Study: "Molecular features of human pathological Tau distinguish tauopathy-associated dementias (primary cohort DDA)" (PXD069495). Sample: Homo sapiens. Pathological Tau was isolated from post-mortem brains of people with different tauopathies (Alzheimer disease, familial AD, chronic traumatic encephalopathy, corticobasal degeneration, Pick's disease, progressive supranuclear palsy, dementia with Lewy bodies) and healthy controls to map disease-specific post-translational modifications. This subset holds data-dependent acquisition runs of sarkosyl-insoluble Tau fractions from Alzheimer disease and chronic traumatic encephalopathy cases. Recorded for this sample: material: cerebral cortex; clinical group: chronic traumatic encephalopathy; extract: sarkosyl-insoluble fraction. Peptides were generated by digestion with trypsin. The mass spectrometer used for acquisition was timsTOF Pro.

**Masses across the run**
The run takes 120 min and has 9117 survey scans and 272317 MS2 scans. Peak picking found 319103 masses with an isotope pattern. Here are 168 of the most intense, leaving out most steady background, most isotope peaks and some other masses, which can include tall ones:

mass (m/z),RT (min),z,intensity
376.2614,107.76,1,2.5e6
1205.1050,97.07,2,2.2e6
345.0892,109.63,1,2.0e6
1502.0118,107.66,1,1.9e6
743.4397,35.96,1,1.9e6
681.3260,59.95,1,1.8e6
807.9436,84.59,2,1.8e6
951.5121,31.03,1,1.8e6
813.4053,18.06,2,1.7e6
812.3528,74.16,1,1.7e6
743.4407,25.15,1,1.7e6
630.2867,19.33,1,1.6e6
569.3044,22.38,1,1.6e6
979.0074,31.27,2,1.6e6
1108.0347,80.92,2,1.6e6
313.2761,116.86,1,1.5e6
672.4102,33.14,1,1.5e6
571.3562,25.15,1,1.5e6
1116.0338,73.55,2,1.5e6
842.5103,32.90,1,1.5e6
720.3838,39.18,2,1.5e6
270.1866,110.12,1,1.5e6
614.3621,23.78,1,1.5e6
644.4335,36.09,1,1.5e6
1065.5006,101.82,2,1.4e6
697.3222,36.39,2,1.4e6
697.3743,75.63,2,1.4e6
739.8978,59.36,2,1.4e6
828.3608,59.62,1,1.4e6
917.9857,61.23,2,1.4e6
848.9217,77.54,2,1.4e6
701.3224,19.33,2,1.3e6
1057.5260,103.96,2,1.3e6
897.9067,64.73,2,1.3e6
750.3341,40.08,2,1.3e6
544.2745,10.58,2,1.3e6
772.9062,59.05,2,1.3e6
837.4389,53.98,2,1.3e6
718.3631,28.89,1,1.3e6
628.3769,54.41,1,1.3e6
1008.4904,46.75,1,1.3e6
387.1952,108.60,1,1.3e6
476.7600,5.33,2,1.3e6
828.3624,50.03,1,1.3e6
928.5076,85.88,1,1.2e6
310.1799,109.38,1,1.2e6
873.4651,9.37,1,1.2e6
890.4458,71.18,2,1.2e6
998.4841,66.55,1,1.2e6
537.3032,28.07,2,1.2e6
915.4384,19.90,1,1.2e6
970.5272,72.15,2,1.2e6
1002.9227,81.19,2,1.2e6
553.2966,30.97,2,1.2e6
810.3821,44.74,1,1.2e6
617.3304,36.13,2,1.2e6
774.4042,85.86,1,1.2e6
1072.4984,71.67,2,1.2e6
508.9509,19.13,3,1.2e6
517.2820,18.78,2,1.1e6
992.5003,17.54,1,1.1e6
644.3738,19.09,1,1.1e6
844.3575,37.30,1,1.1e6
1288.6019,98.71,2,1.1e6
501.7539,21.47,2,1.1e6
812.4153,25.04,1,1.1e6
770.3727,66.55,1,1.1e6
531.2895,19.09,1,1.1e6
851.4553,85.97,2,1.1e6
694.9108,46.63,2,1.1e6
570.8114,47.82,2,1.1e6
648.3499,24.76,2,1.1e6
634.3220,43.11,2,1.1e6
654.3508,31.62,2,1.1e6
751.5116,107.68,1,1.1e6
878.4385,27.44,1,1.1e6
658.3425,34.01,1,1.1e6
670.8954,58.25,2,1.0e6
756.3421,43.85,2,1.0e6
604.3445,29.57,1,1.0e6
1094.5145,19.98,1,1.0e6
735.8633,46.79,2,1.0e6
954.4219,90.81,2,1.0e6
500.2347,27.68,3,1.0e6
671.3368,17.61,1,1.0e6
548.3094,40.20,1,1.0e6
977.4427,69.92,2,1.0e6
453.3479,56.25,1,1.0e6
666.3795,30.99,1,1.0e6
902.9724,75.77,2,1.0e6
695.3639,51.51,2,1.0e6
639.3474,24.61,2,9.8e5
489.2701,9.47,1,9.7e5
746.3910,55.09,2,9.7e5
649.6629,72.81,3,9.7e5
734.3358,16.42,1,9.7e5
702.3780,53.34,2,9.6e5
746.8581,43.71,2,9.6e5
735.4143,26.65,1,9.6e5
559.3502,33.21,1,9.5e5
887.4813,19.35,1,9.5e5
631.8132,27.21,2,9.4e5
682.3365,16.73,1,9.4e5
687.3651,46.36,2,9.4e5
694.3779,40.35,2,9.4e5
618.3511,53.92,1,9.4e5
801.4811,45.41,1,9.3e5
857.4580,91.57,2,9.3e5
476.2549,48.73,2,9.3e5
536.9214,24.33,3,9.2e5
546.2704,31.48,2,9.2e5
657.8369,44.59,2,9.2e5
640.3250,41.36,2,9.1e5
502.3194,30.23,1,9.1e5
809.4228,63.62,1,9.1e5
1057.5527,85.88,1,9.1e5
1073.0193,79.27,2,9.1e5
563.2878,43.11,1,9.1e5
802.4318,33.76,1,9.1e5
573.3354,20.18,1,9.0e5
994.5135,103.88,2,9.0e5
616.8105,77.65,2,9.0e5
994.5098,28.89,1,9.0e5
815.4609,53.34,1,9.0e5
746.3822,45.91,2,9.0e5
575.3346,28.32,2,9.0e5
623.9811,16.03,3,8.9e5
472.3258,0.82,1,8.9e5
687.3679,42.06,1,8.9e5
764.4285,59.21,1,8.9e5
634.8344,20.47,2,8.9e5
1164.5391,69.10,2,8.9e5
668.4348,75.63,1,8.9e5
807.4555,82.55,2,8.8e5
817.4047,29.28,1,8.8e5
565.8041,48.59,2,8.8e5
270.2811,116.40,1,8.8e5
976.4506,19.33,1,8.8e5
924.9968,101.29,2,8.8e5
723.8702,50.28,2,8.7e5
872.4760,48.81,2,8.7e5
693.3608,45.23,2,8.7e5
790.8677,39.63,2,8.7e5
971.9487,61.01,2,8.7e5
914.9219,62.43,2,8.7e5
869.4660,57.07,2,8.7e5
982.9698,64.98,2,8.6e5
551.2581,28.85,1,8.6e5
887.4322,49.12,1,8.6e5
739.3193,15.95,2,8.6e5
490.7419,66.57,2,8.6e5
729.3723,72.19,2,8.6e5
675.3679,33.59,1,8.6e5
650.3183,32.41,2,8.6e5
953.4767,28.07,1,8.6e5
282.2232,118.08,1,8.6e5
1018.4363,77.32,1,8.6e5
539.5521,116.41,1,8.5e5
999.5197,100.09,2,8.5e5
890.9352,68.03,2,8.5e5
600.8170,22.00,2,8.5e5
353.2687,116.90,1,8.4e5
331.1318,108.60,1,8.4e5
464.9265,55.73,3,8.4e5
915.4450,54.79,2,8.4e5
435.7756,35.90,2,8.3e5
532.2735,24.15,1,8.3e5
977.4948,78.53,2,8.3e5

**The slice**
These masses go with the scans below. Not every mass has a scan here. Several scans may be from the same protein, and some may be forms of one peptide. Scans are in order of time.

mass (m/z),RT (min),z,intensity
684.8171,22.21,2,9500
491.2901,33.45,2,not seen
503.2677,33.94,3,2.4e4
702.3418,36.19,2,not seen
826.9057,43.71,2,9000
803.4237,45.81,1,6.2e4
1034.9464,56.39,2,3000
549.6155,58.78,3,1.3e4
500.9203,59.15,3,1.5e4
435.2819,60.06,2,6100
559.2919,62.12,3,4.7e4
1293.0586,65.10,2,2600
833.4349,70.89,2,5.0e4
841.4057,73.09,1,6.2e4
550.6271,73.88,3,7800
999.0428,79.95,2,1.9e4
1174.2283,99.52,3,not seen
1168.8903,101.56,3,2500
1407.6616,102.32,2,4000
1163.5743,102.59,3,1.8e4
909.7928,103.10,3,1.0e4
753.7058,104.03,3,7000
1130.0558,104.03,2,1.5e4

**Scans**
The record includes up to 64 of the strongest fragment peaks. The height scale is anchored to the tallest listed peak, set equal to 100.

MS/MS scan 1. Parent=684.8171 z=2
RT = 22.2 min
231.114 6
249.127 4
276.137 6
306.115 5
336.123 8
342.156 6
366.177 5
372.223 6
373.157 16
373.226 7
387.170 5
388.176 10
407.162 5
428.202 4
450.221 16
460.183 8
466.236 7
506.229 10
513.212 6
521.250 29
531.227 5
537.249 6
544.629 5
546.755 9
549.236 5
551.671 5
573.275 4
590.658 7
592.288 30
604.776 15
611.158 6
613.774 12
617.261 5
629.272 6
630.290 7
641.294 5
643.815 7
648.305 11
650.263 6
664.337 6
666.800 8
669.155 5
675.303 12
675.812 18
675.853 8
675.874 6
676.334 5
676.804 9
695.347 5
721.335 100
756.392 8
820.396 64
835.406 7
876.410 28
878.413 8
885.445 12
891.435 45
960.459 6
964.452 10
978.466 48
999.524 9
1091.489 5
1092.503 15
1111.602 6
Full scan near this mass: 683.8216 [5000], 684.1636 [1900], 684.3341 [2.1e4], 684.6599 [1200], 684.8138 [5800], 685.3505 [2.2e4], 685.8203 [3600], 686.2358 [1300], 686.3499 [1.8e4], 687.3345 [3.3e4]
What each peak is:
450.221,y3
521.250,y4
592.288,y5
721.335,y6
820.396,y7
891.435,y8
978.466,y9
613.774,y11++
549.236,b6
648.305,b7
960.459,y9-H2O
604.776,y11-H2O++
373.157,b4-H2O
460.183,b5-H2O
531.227,b6-H2O
630.290,b7-H2O
675.812,p-H2O++
306.115,int. M[+15.9949]SA
336.123,int. TM[+15.9949]S
407.162,int. ATM[+15.9949]S
Candidate sequences:
#1 AATM[+15.9949]SAVEAATC[+71.0371]R, 0.99
From: Pyrroline-5-carboxylate reductase 3 (PYCR3, Q53H96)

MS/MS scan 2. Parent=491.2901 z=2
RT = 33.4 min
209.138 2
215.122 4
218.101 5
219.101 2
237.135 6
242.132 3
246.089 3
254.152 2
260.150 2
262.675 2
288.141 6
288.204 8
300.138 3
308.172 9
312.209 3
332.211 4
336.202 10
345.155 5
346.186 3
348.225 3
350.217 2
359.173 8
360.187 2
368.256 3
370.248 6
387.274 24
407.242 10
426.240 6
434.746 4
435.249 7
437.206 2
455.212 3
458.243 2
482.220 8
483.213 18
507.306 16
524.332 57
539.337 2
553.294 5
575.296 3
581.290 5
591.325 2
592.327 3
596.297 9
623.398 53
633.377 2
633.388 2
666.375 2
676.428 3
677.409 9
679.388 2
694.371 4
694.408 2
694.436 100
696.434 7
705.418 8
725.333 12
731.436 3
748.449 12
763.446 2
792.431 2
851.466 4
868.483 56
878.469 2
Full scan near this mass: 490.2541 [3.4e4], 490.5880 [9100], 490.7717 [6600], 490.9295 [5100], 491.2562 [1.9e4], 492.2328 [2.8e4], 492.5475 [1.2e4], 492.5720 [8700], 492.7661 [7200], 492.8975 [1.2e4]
What each peak is:
288.204,y2
387.274,y3
524.332,y4
623.398,y5
312.209,y5++
694.436,y6
868.483,y7
434.746,y7++
288.141,b2
359.173,b3
458.243,b4
694.371,b6
370.248,y3-NH3
507.306,y4-NH3
254.152,y4-NH3++
677.409,y6-NH3
851.466,y7-NH3
426.240,y7-NH3++
666.375,a6
237.135,int. VH
246.089,int. C[+71.0371]A
308.172,int. AVH
336.202,int. VHV
350.217,int. HVI
407.242,int. AVHV
482.220,int. C[+71.0371]AVH
Candidate sequences:
#1 LC[+71.0371]AVHVIR, 0.99
From: AP-1 complex subunit gamma-1 (AP1G1, O43747)

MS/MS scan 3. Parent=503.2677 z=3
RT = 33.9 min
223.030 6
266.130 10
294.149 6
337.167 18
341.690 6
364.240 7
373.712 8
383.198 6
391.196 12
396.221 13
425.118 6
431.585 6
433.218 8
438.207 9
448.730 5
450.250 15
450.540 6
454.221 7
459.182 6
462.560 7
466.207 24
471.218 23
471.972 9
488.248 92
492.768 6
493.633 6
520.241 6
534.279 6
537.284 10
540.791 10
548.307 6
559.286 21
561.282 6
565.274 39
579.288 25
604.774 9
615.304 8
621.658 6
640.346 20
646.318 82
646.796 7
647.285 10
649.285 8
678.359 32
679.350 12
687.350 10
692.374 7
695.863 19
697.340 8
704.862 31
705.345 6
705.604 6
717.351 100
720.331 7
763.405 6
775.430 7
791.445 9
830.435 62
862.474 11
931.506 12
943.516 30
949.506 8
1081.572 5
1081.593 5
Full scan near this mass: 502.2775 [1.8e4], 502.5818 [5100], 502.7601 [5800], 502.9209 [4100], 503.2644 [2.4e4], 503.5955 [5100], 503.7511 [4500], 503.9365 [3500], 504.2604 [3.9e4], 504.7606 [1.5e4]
What each peak is:
391.196,y3
488.248,y4
559.286,y5
646.318,y6
717.351,y7
830.435,y8
943.516,y9
540.791,y10++
640.346,y12++
704.862,y13++
565.274,b5
678.359,b6
791.445,b7
396.221,b7++
862.474,b8
949.506,b9
471.218,y4-NH3
695.863,y13-H2O++
931.506,b9-H2O
466.207,int. EAQH
Candidate sequences:
#1 VEAQHILASAPTDR, 0.99
From: Pyrroline-5-carboxylate reductase 3 (PYCR3, Q53H96)

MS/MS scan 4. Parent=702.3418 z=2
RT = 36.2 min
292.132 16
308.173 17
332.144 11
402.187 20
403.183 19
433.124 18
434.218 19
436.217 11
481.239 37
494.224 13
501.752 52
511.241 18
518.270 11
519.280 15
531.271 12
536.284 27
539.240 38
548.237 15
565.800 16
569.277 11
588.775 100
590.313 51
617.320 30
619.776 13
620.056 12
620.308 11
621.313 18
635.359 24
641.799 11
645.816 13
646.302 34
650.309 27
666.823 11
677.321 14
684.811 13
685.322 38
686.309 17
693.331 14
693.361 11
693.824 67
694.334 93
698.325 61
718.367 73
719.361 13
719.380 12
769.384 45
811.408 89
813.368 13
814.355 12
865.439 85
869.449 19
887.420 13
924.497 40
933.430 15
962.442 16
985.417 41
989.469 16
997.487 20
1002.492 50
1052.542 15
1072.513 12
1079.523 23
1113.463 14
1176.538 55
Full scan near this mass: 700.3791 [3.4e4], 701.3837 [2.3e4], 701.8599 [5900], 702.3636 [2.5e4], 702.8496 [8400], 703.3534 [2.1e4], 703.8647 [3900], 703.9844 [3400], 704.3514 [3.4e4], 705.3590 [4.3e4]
What each peak is:
519.280,y4
590.313,y5
718.367,y6
865.439,y7
1002.492,y8
501.752,y8++
1176.538,y9
588.775,y9++
402.187,b3
539.240,b4
686.309,b5
814.355,b6
332.144,y2-NH3
693.331,p-H2O++
693.824,p-NH3++
Candidate sequences:
#1 NLC[+71.0371]HFQALGC[+71.0371]R, 0.99
From: Pyrroline-5-carboxylate reductase 3 (PYCR3, Q53H96)

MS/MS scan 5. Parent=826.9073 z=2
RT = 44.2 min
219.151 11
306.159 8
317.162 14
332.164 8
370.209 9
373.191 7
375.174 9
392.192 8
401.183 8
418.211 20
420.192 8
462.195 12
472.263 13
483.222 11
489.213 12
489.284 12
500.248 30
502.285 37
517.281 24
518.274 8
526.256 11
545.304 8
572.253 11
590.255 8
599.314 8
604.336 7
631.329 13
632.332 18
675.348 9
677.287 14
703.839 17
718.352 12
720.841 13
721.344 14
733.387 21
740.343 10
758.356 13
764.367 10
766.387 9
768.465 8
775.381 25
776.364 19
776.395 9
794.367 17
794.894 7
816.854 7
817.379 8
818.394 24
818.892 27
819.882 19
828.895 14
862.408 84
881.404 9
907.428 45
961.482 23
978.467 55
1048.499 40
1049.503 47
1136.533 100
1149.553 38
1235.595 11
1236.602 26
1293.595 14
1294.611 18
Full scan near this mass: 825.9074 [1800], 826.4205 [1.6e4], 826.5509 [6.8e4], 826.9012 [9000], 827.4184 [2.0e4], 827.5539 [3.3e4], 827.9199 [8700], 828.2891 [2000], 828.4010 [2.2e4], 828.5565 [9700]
What each peak is:
545.304,y4
632.332,y5
733.387,y6
907.428,y7
978.467,y8
1049.503,y9
1136.533,y10
1235.595,y11
703.839,y13++
418.211,b4
517.281,b5
675.348,b7
401.183,b4-NH3
500.248,b5-NH3
219.151,a2
489.284,a5
818.394,p-NH3++
370.209,int. VGNV
818.892,p-NH3++ M+1
Candidate sequences:
#1 FVGNVSAAC[+71.0371]TSQELR, 0.99
From: RNA-binding protein 14 (RBM14, Q96PK6)

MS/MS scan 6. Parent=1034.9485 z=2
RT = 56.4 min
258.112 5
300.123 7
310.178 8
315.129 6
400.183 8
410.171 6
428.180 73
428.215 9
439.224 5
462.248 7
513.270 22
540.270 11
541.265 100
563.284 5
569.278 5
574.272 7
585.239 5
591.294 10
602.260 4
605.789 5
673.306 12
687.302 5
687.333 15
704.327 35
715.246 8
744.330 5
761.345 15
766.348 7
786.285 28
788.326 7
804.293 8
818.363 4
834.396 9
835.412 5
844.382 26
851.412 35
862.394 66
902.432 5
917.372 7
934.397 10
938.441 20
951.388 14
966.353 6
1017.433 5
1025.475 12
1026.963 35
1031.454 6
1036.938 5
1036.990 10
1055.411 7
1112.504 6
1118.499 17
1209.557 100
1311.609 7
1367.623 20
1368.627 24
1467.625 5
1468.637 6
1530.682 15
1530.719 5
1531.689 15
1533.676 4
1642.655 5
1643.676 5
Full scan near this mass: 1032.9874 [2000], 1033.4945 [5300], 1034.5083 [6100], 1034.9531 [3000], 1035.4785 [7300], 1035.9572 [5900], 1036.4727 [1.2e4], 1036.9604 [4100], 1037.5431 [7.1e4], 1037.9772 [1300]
What each peak is:
310.178,y2
439.224,y3
540.270,y4
687.333,y5
902.432,y7
1031.454,y8
1118.499,y9
1467.625,y12
315.129,b3
428.215,b4
602.260,b5
673.306,b6
788.326,b7
951.388,b8
585.239,b5-NH3
1468.637,y12 M+1
Candidate sequences:
#1 GQELC[+71.0371]ADYSENTFTEYK, 0.90
From: Vitamin D-binding protein (GC, P02774)

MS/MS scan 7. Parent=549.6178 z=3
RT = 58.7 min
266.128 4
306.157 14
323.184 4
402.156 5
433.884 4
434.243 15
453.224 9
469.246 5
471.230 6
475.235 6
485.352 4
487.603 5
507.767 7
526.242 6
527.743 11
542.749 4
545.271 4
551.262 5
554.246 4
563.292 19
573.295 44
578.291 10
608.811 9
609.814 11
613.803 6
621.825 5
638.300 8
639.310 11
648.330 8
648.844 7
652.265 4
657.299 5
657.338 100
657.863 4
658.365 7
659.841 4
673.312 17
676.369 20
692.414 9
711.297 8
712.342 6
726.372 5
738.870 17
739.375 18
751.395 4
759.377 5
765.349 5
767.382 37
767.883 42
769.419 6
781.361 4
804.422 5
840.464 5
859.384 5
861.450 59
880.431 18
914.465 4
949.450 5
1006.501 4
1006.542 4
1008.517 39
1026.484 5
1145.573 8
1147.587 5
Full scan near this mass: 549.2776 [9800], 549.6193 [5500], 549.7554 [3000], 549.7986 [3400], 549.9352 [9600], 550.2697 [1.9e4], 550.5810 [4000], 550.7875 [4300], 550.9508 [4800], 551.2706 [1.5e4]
What each peak is:
434.243,y3
563.292,y4
676.369,y5
804.422,y6
861.450,y7
1008.517,y8
1145.573,y9
573.295,y9++
608.811,y10++
657.338,y11++
738.870,y12++
767.382,y13++
545.271,y4-H2O
658.365,y5-H2O
648.330,y11-H2O++
306.157,int. PAH
453.224,int. PAHF
638.300,int. PAHFGQ
739.375,y12++ M+1
767.883,y13++ M+1
Candidate sequences:
#1 LGYPAHFGQLEC[+71.0371]LK, 0.99
From: AP-1 complex subunit gamma-1 (AP1G1, O43747)

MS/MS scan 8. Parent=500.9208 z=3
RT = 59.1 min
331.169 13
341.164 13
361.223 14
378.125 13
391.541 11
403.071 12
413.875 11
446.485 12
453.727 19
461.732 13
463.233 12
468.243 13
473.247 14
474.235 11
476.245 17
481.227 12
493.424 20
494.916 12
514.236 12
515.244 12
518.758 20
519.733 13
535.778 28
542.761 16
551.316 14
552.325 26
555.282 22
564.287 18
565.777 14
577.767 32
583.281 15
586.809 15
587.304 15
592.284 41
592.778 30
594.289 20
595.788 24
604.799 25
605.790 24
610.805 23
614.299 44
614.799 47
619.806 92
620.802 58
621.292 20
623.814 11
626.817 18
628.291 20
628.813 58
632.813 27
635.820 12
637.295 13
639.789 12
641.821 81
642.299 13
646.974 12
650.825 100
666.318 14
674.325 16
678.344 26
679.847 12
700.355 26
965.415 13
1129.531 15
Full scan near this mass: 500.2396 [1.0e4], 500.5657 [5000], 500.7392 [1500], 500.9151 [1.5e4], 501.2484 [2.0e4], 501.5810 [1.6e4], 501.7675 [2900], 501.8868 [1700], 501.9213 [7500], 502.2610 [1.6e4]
What each peak is: nothing assigned
Candidate sequences: no confident match

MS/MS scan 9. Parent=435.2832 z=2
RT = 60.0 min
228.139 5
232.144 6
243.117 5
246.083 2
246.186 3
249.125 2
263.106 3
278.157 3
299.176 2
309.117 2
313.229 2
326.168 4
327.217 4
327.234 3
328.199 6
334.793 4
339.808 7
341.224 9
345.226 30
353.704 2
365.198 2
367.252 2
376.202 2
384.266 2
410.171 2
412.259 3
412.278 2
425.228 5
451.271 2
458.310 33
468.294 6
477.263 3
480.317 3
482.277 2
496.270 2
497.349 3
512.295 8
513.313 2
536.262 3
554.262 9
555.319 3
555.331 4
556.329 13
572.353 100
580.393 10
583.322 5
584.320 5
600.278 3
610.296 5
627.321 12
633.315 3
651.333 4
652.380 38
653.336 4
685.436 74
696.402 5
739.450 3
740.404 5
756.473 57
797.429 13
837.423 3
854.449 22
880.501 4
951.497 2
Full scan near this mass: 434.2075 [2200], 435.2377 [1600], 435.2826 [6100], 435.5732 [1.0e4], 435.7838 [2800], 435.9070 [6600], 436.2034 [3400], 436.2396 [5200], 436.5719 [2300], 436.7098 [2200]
What each peak is:
232.144,y2
345.226,y3
458.310,y4
572.353,y5
685.436,y6
756.473,y7
412.259,b4
327.217,y3-H2O
328.199,y3-NH3
555.319,y5-NH3
739.450,y7-NH3
Candidate sequences:
#1 LAINILGR, 0.99
From: AP-1 complex subunit gamma-1 (AP1G1, O43747)

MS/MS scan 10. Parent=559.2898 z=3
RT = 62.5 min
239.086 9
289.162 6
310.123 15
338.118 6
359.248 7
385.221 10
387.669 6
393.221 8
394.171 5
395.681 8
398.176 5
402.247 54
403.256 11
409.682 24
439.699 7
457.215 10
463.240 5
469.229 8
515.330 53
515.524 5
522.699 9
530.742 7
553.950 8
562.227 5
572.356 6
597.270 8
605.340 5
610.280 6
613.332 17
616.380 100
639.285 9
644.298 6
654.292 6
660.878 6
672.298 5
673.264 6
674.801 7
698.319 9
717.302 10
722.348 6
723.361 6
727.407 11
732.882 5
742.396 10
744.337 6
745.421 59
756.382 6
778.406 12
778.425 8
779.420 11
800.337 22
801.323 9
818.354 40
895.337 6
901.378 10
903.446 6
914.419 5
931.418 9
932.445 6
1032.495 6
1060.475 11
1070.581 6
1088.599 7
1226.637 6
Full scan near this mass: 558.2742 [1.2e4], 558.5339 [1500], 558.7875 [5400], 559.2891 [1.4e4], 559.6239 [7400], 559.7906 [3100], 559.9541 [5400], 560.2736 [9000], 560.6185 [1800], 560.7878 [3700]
What each peak is:
289.162,y2
402.247,y3
515.330,y4
616.380,y5
745.421,y6
1088.599,y9
613.332,y10++
338.118,b2
717.302,b5
818.354,b6
409.682,b6++
1060.475,b8
530.742,b8++
385.221,y3-NH3
727.407,y6-H2O
1070.581,y9-H2O
742.396,y12-H2O++
800.337,b6-H2O
457.215,b7-H2O++
310.123,a2
Candidate sequences:
#1 C[+71.0371]YLHETLETIINR, 0.99
From: 5'-AMP-activated protein kinase subunit gamma-1 (PRKAG1, P54619)

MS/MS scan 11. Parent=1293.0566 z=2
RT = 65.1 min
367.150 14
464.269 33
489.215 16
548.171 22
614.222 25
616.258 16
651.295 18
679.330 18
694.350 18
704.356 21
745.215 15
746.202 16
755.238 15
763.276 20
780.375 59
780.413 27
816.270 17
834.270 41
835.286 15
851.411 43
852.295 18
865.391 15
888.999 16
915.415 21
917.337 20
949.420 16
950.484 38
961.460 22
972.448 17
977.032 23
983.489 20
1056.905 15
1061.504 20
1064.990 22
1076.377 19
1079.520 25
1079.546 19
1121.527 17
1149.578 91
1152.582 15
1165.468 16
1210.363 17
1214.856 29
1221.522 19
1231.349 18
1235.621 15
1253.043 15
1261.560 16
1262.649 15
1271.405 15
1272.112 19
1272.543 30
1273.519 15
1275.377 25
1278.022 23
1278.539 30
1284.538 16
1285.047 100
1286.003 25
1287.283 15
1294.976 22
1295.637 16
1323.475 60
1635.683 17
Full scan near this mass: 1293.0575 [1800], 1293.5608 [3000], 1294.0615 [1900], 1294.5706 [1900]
What each peak is:
679.330,y6
780.375,y7
851.411,y8
950.484,y9
1149.578,y11
1262.649,y12
834.270,b8
1210.363,b11
1323.475,b12
1061.504,y10-NH3
745.215,b7-H2O
746.202,b7-NH3
816.270,b8-H2O
1284.538,p-NH3++
Candidate sequences:
#1 NDDDSSEAM[+15.9949]NDILAQVATNTETSK, 0.90
From: AP-1 complex subunit gamma-1 (AP1G1, O43747)

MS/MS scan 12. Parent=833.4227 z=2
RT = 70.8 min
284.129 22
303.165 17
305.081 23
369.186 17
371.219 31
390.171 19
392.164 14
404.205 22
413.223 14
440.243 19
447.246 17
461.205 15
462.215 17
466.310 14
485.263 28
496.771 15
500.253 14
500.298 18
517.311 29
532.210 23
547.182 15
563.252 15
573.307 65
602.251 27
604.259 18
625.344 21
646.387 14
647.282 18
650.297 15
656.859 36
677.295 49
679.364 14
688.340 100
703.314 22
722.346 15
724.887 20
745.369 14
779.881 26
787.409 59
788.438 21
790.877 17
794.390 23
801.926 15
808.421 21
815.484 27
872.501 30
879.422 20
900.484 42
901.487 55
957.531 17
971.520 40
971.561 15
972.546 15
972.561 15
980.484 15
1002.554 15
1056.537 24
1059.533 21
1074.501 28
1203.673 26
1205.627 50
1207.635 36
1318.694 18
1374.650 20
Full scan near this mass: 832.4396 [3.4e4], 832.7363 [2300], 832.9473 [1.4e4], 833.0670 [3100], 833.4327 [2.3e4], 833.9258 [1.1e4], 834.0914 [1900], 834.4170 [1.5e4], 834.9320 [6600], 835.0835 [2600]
What each peak is:
573.307,y5
688.340,y6
787.409,y7
900.484,y8
971.520,y9
1205.627,y11
1318.694,y12
461.205,b4
879.422,b8
677.295,b6-H2O
Candidate sequences:
#1 AM[+15.9949]ELSFALVN[+0.9840]GNNIR, 0.99
From: AP-1 complex subunit gamma-1 (AP1G1, O43747)

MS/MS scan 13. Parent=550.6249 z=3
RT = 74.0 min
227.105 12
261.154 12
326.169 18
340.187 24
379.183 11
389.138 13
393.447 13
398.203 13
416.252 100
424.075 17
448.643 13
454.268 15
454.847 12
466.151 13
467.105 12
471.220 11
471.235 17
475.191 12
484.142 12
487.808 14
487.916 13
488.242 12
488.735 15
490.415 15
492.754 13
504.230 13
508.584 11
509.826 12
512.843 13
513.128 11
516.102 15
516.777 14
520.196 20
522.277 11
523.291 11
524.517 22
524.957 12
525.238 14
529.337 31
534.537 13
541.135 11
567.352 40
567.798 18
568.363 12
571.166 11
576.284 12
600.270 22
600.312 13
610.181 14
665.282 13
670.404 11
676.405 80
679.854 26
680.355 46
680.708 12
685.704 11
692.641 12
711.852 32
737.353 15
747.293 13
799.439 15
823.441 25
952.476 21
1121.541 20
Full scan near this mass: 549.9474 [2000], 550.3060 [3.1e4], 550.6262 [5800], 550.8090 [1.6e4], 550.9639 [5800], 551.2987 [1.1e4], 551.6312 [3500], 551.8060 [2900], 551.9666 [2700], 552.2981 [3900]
What each peak is:
416.252,y4
529.337,y5
676.405,y6
823.441,y7
952.476,y8
711.852,y12++
454.268,b4
567.352,b5
1121.541,b9
679.854,y12-CH4SO++
326.169,int. VPE
340.187,int. PEL
600.270,int. PELME
Candidate sequences:
#1 KVPELMEM[+15.9949]FLPATK, 0.98
From: AP-1 complex subunit gamma-1 (AP1G1, O43747)

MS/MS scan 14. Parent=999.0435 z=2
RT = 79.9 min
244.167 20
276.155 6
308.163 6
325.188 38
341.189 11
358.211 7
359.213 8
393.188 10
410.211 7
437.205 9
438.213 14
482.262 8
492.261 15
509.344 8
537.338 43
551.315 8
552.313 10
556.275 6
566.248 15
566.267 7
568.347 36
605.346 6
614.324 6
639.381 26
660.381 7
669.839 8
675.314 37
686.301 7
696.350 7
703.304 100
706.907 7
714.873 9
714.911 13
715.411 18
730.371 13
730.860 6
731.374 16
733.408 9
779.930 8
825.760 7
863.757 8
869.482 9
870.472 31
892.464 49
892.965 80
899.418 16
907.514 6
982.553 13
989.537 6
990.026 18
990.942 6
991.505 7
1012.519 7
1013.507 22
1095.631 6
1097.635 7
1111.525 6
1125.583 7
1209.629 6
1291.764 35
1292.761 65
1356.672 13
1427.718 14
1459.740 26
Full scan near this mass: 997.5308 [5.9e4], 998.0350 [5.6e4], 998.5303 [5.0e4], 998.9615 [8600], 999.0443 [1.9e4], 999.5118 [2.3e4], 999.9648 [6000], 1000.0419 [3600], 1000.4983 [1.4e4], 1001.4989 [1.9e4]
What each peak is:
393.188,y3
492.261,y4
605.346,y5
733.408,y7
1459.740,y13
730.371,y13++
892.464,y16++
537.338,b5
907.514,b8
509.344,a5
989.537,p-H2O++
990.026,p-NH3++
892.965,y16++ M+1
Candidate sequences:
#1 VLPNLPC[+71.0371]VVQEGAIVM[+15.9949]AR via the M+1 peak, 0.75
From: Pyrroline-5-carboxylate reductase 3 (PYCR3, Q53H96), if the peptide is right

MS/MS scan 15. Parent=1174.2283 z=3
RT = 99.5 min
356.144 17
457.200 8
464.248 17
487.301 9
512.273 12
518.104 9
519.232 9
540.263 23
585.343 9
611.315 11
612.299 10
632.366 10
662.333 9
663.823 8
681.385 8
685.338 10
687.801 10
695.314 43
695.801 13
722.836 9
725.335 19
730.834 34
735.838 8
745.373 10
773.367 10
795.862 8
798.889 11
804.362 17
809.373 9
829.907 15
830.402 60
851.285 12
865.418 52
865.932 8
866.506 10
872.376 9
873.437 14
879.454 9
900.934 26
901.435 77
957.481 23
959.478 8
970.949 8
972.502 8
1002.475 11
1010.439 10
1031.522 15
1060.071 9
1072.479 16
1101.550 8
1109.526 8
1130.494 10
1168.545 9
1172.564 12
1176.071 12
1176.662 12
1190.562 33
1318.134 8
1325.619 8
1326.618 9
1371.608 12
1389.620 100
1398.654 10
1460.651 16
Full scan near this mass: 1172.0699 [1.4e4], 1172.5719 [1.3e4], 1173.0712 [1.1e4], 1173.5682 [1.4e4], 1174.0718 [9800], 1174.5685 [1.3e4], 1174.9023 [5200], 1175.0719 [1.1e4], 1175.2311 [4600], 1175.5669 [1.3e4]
What each peak is:
464.248,y4
725.335,y6
872.376,y7
1072.479,y9
1389.620,y12
695.314,y12++
1460.651,y13
730.834,y13++
804.362,y14++
745.373,b7
873.437,b9
1190.562,b12
1325.619,y12-CH4SO
1371.608,y12-H2O
795.862,y14-NH3++
1172.564,b12-H2O
1398.654,b14-H2O
1168.545,p-NH3+++
356.144,int. PEE
540.263,int. PEELA
1326.618,y12-CH4SO M+1
Candidate sequences:
#1 IFVGNVDGADTTPEELAALFAPYGTVM[+15.9949]SC[+71.0371]AVM[+15.9949]K, 0.90
From: RNA-binding protein 14 (RBM14, Q96PK6)

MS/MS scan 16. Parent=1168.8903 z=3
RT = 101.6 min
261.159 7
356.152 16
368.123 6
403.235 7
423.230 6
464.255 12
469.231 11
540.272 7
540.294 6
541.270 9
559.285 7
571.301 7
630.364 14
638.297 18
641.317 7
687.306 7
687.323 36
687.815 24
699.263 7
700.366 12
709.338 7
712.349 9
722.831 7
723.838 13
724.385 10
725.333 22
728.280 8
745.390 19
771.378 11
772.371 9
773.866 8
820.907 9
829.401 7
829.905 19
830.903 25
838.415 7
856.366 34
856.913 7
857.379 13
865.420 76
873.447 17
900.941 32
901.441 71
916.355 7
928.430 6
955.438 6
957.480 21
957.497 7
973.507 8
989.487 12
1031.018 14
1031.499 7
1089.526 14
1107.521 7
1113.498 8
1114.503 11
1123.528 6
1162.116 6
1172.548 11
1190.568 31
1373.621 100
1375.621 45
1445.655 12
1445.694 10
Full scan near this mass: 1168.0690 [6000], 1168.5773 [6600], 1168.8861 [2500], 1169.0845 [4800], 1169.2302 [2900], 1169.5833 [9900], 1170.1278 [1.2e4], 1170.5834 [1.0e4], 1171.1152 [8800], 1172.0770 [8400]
Against scan 15, the neutral mass is about 16.01 Da lighter. Shared peaks include that scan's b7, b9, b12, y4 and y6. Moved by the same mass, divided by the ion's charge: that scan's y7 to 856.366, y12 to 1373.621, y12++ to 687.323, y13++ to 722.831.
What each peak is:
464.255,y4
638.297,y5
725.333,y6
856.366,y7
955.438,y8
1113.498,y10
1373.621,y12
687.323,y12++
722.831,y13++
261.159,b2
630.364,b6
745.390,b7
873.447,b9
1089.526,b11
1190.568,b12
1172.548,b12-H2O
403.235,int. AALF
469.231,int. PEEL
1114.503,y10 M+1
Candidate sequences:
#1 IFVGNVDGADTTPEELAALFAPYGTVMSC[+71.0371]AVM[+15.9949]K, 0.90
From: RNA-binding protein 14 (RBM14, Q96PK6)

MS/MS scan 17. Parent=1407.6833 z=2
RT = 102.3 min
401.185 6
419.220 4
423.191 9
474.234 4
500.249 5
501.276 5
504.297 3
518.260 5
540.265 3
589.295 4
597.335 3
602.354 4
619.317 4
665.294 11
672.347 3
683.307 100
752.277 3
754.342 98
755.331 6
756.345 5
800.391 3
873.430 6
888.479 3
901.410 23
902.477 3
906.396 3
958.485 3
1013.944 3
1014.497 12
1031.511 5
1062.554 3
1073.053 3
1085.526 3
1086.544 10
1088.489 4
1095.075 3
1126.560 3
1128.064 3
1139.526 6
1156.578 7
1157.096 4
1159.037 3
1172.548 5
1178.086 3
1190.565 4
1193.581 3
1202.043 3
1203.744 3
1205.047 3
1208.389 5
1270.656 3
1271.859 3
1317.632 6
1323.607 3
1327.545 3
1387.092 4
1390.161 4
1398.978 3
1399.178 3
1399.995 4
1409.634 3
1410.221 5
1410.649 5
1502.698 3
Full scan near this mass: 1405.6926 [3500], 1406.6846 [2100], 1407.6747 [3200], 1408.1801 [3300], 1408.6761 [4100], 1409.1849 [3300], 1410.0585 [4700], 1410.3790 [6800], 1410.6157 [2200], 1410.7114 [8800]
Compared with scan 16, this peptide measures about 690.30 Da lighter. Recurring here: that scan's b9 and b12. Shifted by that mass: that scan's y10 to 423.191 (y4 here).
What each peak is:
423.191,y4
683.307,y6
754.342,y7
901.410,y8
1014.497,y9
1085.526,y10
1156.578,y11
873.430,b9
1190.565,b12
665.294,y6-H2O
1172.548,b12-H2O
1399.178,p-NH3++
518.260,int. PYGTV
540.265,int. PEELA
Candidate sequences:
#1 IFVGNVDGADTTPEELAALFAPYGTVM[+15.9949], 0.85
From: RNA-binding protein 14 (RBM14, Q96PK6)

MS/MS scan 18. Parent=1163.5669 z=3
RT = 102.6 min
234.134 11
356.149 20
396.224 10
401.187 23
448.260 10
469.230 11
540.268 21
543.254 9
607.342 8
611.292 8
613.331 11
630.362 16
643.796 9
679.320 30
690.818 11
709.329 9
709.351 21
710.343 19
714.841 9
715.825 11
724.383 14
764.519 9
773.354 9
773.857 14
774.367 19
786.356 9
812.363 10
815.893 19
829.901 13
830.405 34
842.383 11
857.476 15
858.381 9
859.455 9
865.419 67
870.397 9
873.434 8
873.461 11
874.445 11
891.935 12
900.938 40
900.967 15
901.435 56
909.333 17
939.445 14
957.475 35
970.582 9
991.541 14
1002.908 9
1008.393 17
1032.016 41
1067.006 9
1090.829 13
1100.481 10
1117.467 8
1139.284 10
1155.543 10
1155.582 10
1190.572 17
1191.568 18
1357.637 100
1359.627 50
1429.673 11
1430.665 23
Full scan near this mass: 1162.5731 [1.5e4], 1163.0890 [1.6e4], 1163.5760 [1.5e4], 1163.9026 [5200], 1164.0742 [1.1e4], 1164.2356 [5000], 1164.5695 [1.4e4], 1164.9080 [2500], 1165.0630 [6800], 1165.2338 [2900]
Compared with scan 16, this peptide measures about 15.97 Da lighter. The peaks in common include that scan's b6, b9 and b12. Shifted by that mass, divided by the ion's charge: that scan's y12 to 1357.637, y13++ to 714.841.
What each peak is:
448.260,y4
709.329,y6
939.445,y8
1357.637,y12
679.320,y12++
714.841,y13++
630.362,b6
873.434,b9
1190.572,b12
1191.568,y22-H2O++
613.331,b6-NH3
356.149,int. PEE
469.230,int. PEEL
540.268,int. PEELA
Candidate sequences:
#1 IFVGNVDGADTTPEELAALFAPYGTVMSC[+71.0371]AVMK, 0.90
From: RNA-binding protein 14 (RBM14, Q96PK6)

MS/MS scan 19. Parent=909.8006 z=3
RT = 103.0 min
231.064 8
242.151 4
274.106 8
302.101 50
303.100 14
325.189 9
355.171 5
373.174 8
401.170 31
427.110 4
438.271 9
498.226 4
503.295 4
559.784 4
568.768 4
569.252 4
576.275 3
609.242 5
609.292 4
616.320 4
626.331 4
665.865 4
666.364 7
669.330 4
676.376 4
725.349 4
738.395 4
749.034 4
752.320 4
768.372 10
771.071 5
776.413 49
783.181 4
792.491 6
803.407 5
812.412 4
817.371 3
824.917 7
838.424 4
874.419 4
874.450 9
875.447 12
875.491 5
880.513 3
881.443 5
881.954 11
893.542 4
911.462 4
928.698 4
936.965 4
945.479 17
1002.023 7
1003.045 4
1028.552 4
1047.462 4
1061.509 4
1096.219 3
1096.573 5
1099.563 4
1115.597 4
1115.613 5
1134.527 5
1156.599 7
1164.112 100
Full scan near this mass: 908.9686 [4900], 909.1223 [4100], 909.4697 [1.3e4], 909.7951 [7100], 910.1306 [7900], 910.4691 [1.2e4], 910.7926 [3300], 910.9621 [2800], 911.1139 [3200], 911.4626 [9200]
What each peak is:
503.295,y4
666.364,y5
874.450,y7
1134.527,y9
768.372,y13++
824.917,y14++
881.443,y15++
945.479,y16++
1002.023,y17++
1115.597,y19++
1164.112,y20++
231.064,b2
302.101,b3
401.170,b4
498.226,b5
725.349,b7
838.424,b8
936.965,y16-NH3++
274.106,a3
373.174,a4
242.151,int. IQ
325.189,int. PNL
438.271,int. PNLI
Candidate sequences:
#1 DDAVPNLIQLITNSVEMHAYTVQR, 0.99
From: AP-1 complex subunit gamma-1 (AP1G1, O43747)

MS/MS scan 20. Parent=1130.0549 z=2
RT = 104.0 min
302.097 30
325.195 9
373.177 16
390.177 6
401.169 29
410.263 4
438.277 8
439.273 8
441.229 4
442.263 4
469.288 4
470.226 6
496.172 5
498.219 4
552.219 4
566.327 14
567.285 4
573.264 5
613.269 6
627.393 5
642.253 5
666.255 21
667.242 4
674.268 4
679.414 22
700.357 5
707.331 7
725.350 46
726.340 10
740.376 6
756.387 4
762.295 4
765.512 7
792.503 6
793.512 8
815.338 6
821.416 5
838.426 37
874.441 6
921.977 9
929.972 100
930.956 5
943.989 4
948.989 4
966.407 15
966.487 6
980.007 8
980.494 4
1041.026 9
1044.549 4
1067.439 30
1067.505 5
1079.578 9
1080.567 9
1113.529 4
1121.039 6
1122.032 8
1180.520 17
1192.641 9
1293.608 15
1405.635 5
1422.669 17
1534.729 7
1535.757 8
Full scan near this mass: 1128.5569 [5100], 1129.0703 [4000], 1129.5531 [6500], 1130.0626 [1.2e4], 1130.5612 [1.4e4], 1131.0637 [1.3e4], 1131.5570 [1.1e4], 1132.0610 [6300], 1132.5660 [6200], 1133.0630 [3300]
Against scan 19, this peptide measures about 468.28 Da lighter. Shared peaks include that scan's b3, b4, b5, b7 and b8. Moved by the same mass, divided by the ion's charge: that scan's y9 to 666.255 (y5 here), y20++ to 929.972 (y16++ here).
What each peak is:
390.177,y3
666.255,y5
966.407,y8
1067.439,y9
1180.520,y10
1293.608,y11
1534.729,y13
929.972,y16++
302.097,b3
401.169,b4
498.219,b5
725.350,b7
838.426,b8
966.487,b9
1079.578,b10
1192.641,b11
707.331,b7-H2O
821.416,b8-NH3
470.226,a5
1121.039,p-H2O++
442.263,int. LITN
566.327,int. PNLIQ
679.414,int. PNLIQL
Candidate sequences:
#1 DDAVPNLIQLITNSVEM[+15.9949]HAY, 0.99
From: AP-1 complex subunit gamma-1 (AP1G1, O43747)

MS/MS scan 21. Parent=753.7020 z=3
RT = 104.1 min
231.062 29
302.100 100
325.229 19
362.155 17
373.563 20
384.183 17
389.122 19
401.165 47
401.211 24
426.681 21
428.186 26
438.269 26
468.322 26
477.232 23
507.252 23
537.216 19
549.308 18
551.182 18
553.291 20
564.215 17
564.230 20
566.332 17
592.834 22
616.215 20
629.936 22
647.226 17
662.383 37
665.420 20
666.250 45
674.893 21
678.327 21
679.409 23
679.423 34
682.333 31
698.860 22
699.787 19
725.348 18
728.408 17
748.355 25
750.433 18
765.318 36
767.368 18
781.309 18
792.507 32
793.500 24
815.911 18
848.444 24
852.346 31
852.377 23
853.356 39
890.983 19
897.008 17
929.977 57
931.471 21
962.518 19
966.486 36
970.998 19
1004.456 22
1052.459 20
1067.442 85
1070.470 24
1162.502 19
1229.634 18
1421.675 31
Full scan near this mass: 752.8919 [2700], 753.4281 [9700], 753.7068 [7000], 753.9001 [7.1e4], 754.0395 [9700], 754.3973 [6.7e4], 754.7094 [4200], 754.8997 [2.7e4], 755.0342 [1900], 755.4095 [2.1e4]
Same neutral mass as scan 20, at another charge and at about the same time. The peaks in common include scan 20's b3, b4, b7, b9, y5, y9 and y16++.
What each peak is:
537.216,y4
666.250,y5
765.318,y6
852.346,y7
426.681,y7++
1067.442,y9
1421.675,y12
929.977,y16++
231.062,b2
302.100,b3
401.165,b4
725.348,b7
966.486,b9
1162.502,y10-H2O
815.911,y14-NH3++
970.998,y17-NH3++
438.269,int. PNLI
566.332,int. PNLIQ
679.409,int. PNLIQL
Candidate sequences:
#1 DDAVPNLIQLITNSVEM[+15.9949]HAY, 0.95
From: AP-1 complex subunit gamma-1 (AP1G1, O43747)

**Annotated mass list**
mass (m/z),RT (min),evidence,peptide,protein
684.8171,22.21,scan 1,AATM[+15.9949]SAVEAATC[+71.0371]R,PYCR3
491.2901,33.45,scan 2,LC[+71.0371]AVHVIR,AP1G1
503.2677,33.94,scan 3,VEAQHILASAPTDR,PYCR3
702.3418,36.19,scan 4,NLC[+71.0371]HFQALGC[+71.0371]R,PYCR3
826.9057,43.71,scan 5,FVGNVSAAC[+71.0371]TSQELR,RBM14
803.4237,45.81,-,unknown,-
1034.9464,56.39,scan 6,GQELC[+71.0371]ADYSENTFTEYK,GC
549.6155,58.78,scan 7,LGYPAHFGQLEC[+71.0371]LK,AP1G1
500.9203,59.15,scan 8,unknown,-
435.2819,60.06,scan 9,LAINILGR,AP1G1
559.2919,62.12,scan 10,C[+71.0371]YLHETLETIINR,PRKAG1
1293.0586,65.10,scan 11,NDDDSSEAM[+15.9949]NDILAQVATNTETSK,AP1G1
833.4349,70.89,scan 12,AM[+15.9949]ELSFALVN[+0.9840]GNNIR,AP1G1
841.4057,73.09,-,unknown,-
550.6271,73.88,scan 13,KVPELMEM[+15.9949]FLPATK,AP1G1
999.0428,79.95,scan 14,VLPNLPC[+71.0371]VVQEGAIVM[+15.9949]AR via the M+1 peak (uncertain),"PYCR3, if the peptide is right"
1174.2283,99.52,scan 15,IFVGNVDGADTTPEELAALFAPYGTVM[+15.9949]SC[+71.0371]AVM[+15.9949]K,RBM14
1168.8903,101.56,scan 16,IFVGNVDGADTTPEELAALFAPYGTVMSC[+71.0371]AVM[+15.9949]K,RBM14
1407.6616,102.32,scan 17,IFVGNVDGADTTPEELAALFAPYGTVM[+15.9949],RBM14
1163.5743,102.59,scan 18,IFVGNVDGADTTPEELAALFAPYGTVMSC[+71.0371]AVMK,RBM14
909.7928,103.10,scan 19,DDAVPNLIQLITNSVEMHAYTVQR,AP1G1
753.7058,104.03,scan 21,DDAVPNLIQLITNSVEM[+15.9949]HAY,AP1G1
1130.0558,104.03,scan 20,DDAVPNLIQLITNSVEM[+15.9949]HAY,AP1G1

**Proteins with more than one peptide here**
- Scans 1, 3 and 4: 3 peptides of Pyrroline-5-carboxylate reductase 3 (PYCR3, Q53H96). These scans cover residues 33-57 and 255-267 of its 274 residues. Scan 14 may belong here too.
- Scans 2, 7, 9, 11, 12, 13, 19, 20 and 21: 8 peptides of AP-1 complex subunit gamma-1 (AP1G1, O43747). These scans cover residues 59-72, 159-180, 259-282, 308-315, 365-379 and 435-458 of its 822 residues.
- Scans 5, 15, 16, 17 and 18: 3 peptides of RNA-binding protein 14 (RBM14, Q96PK6). These scans cover residues 3-35 and 82-96 of its 669 residues.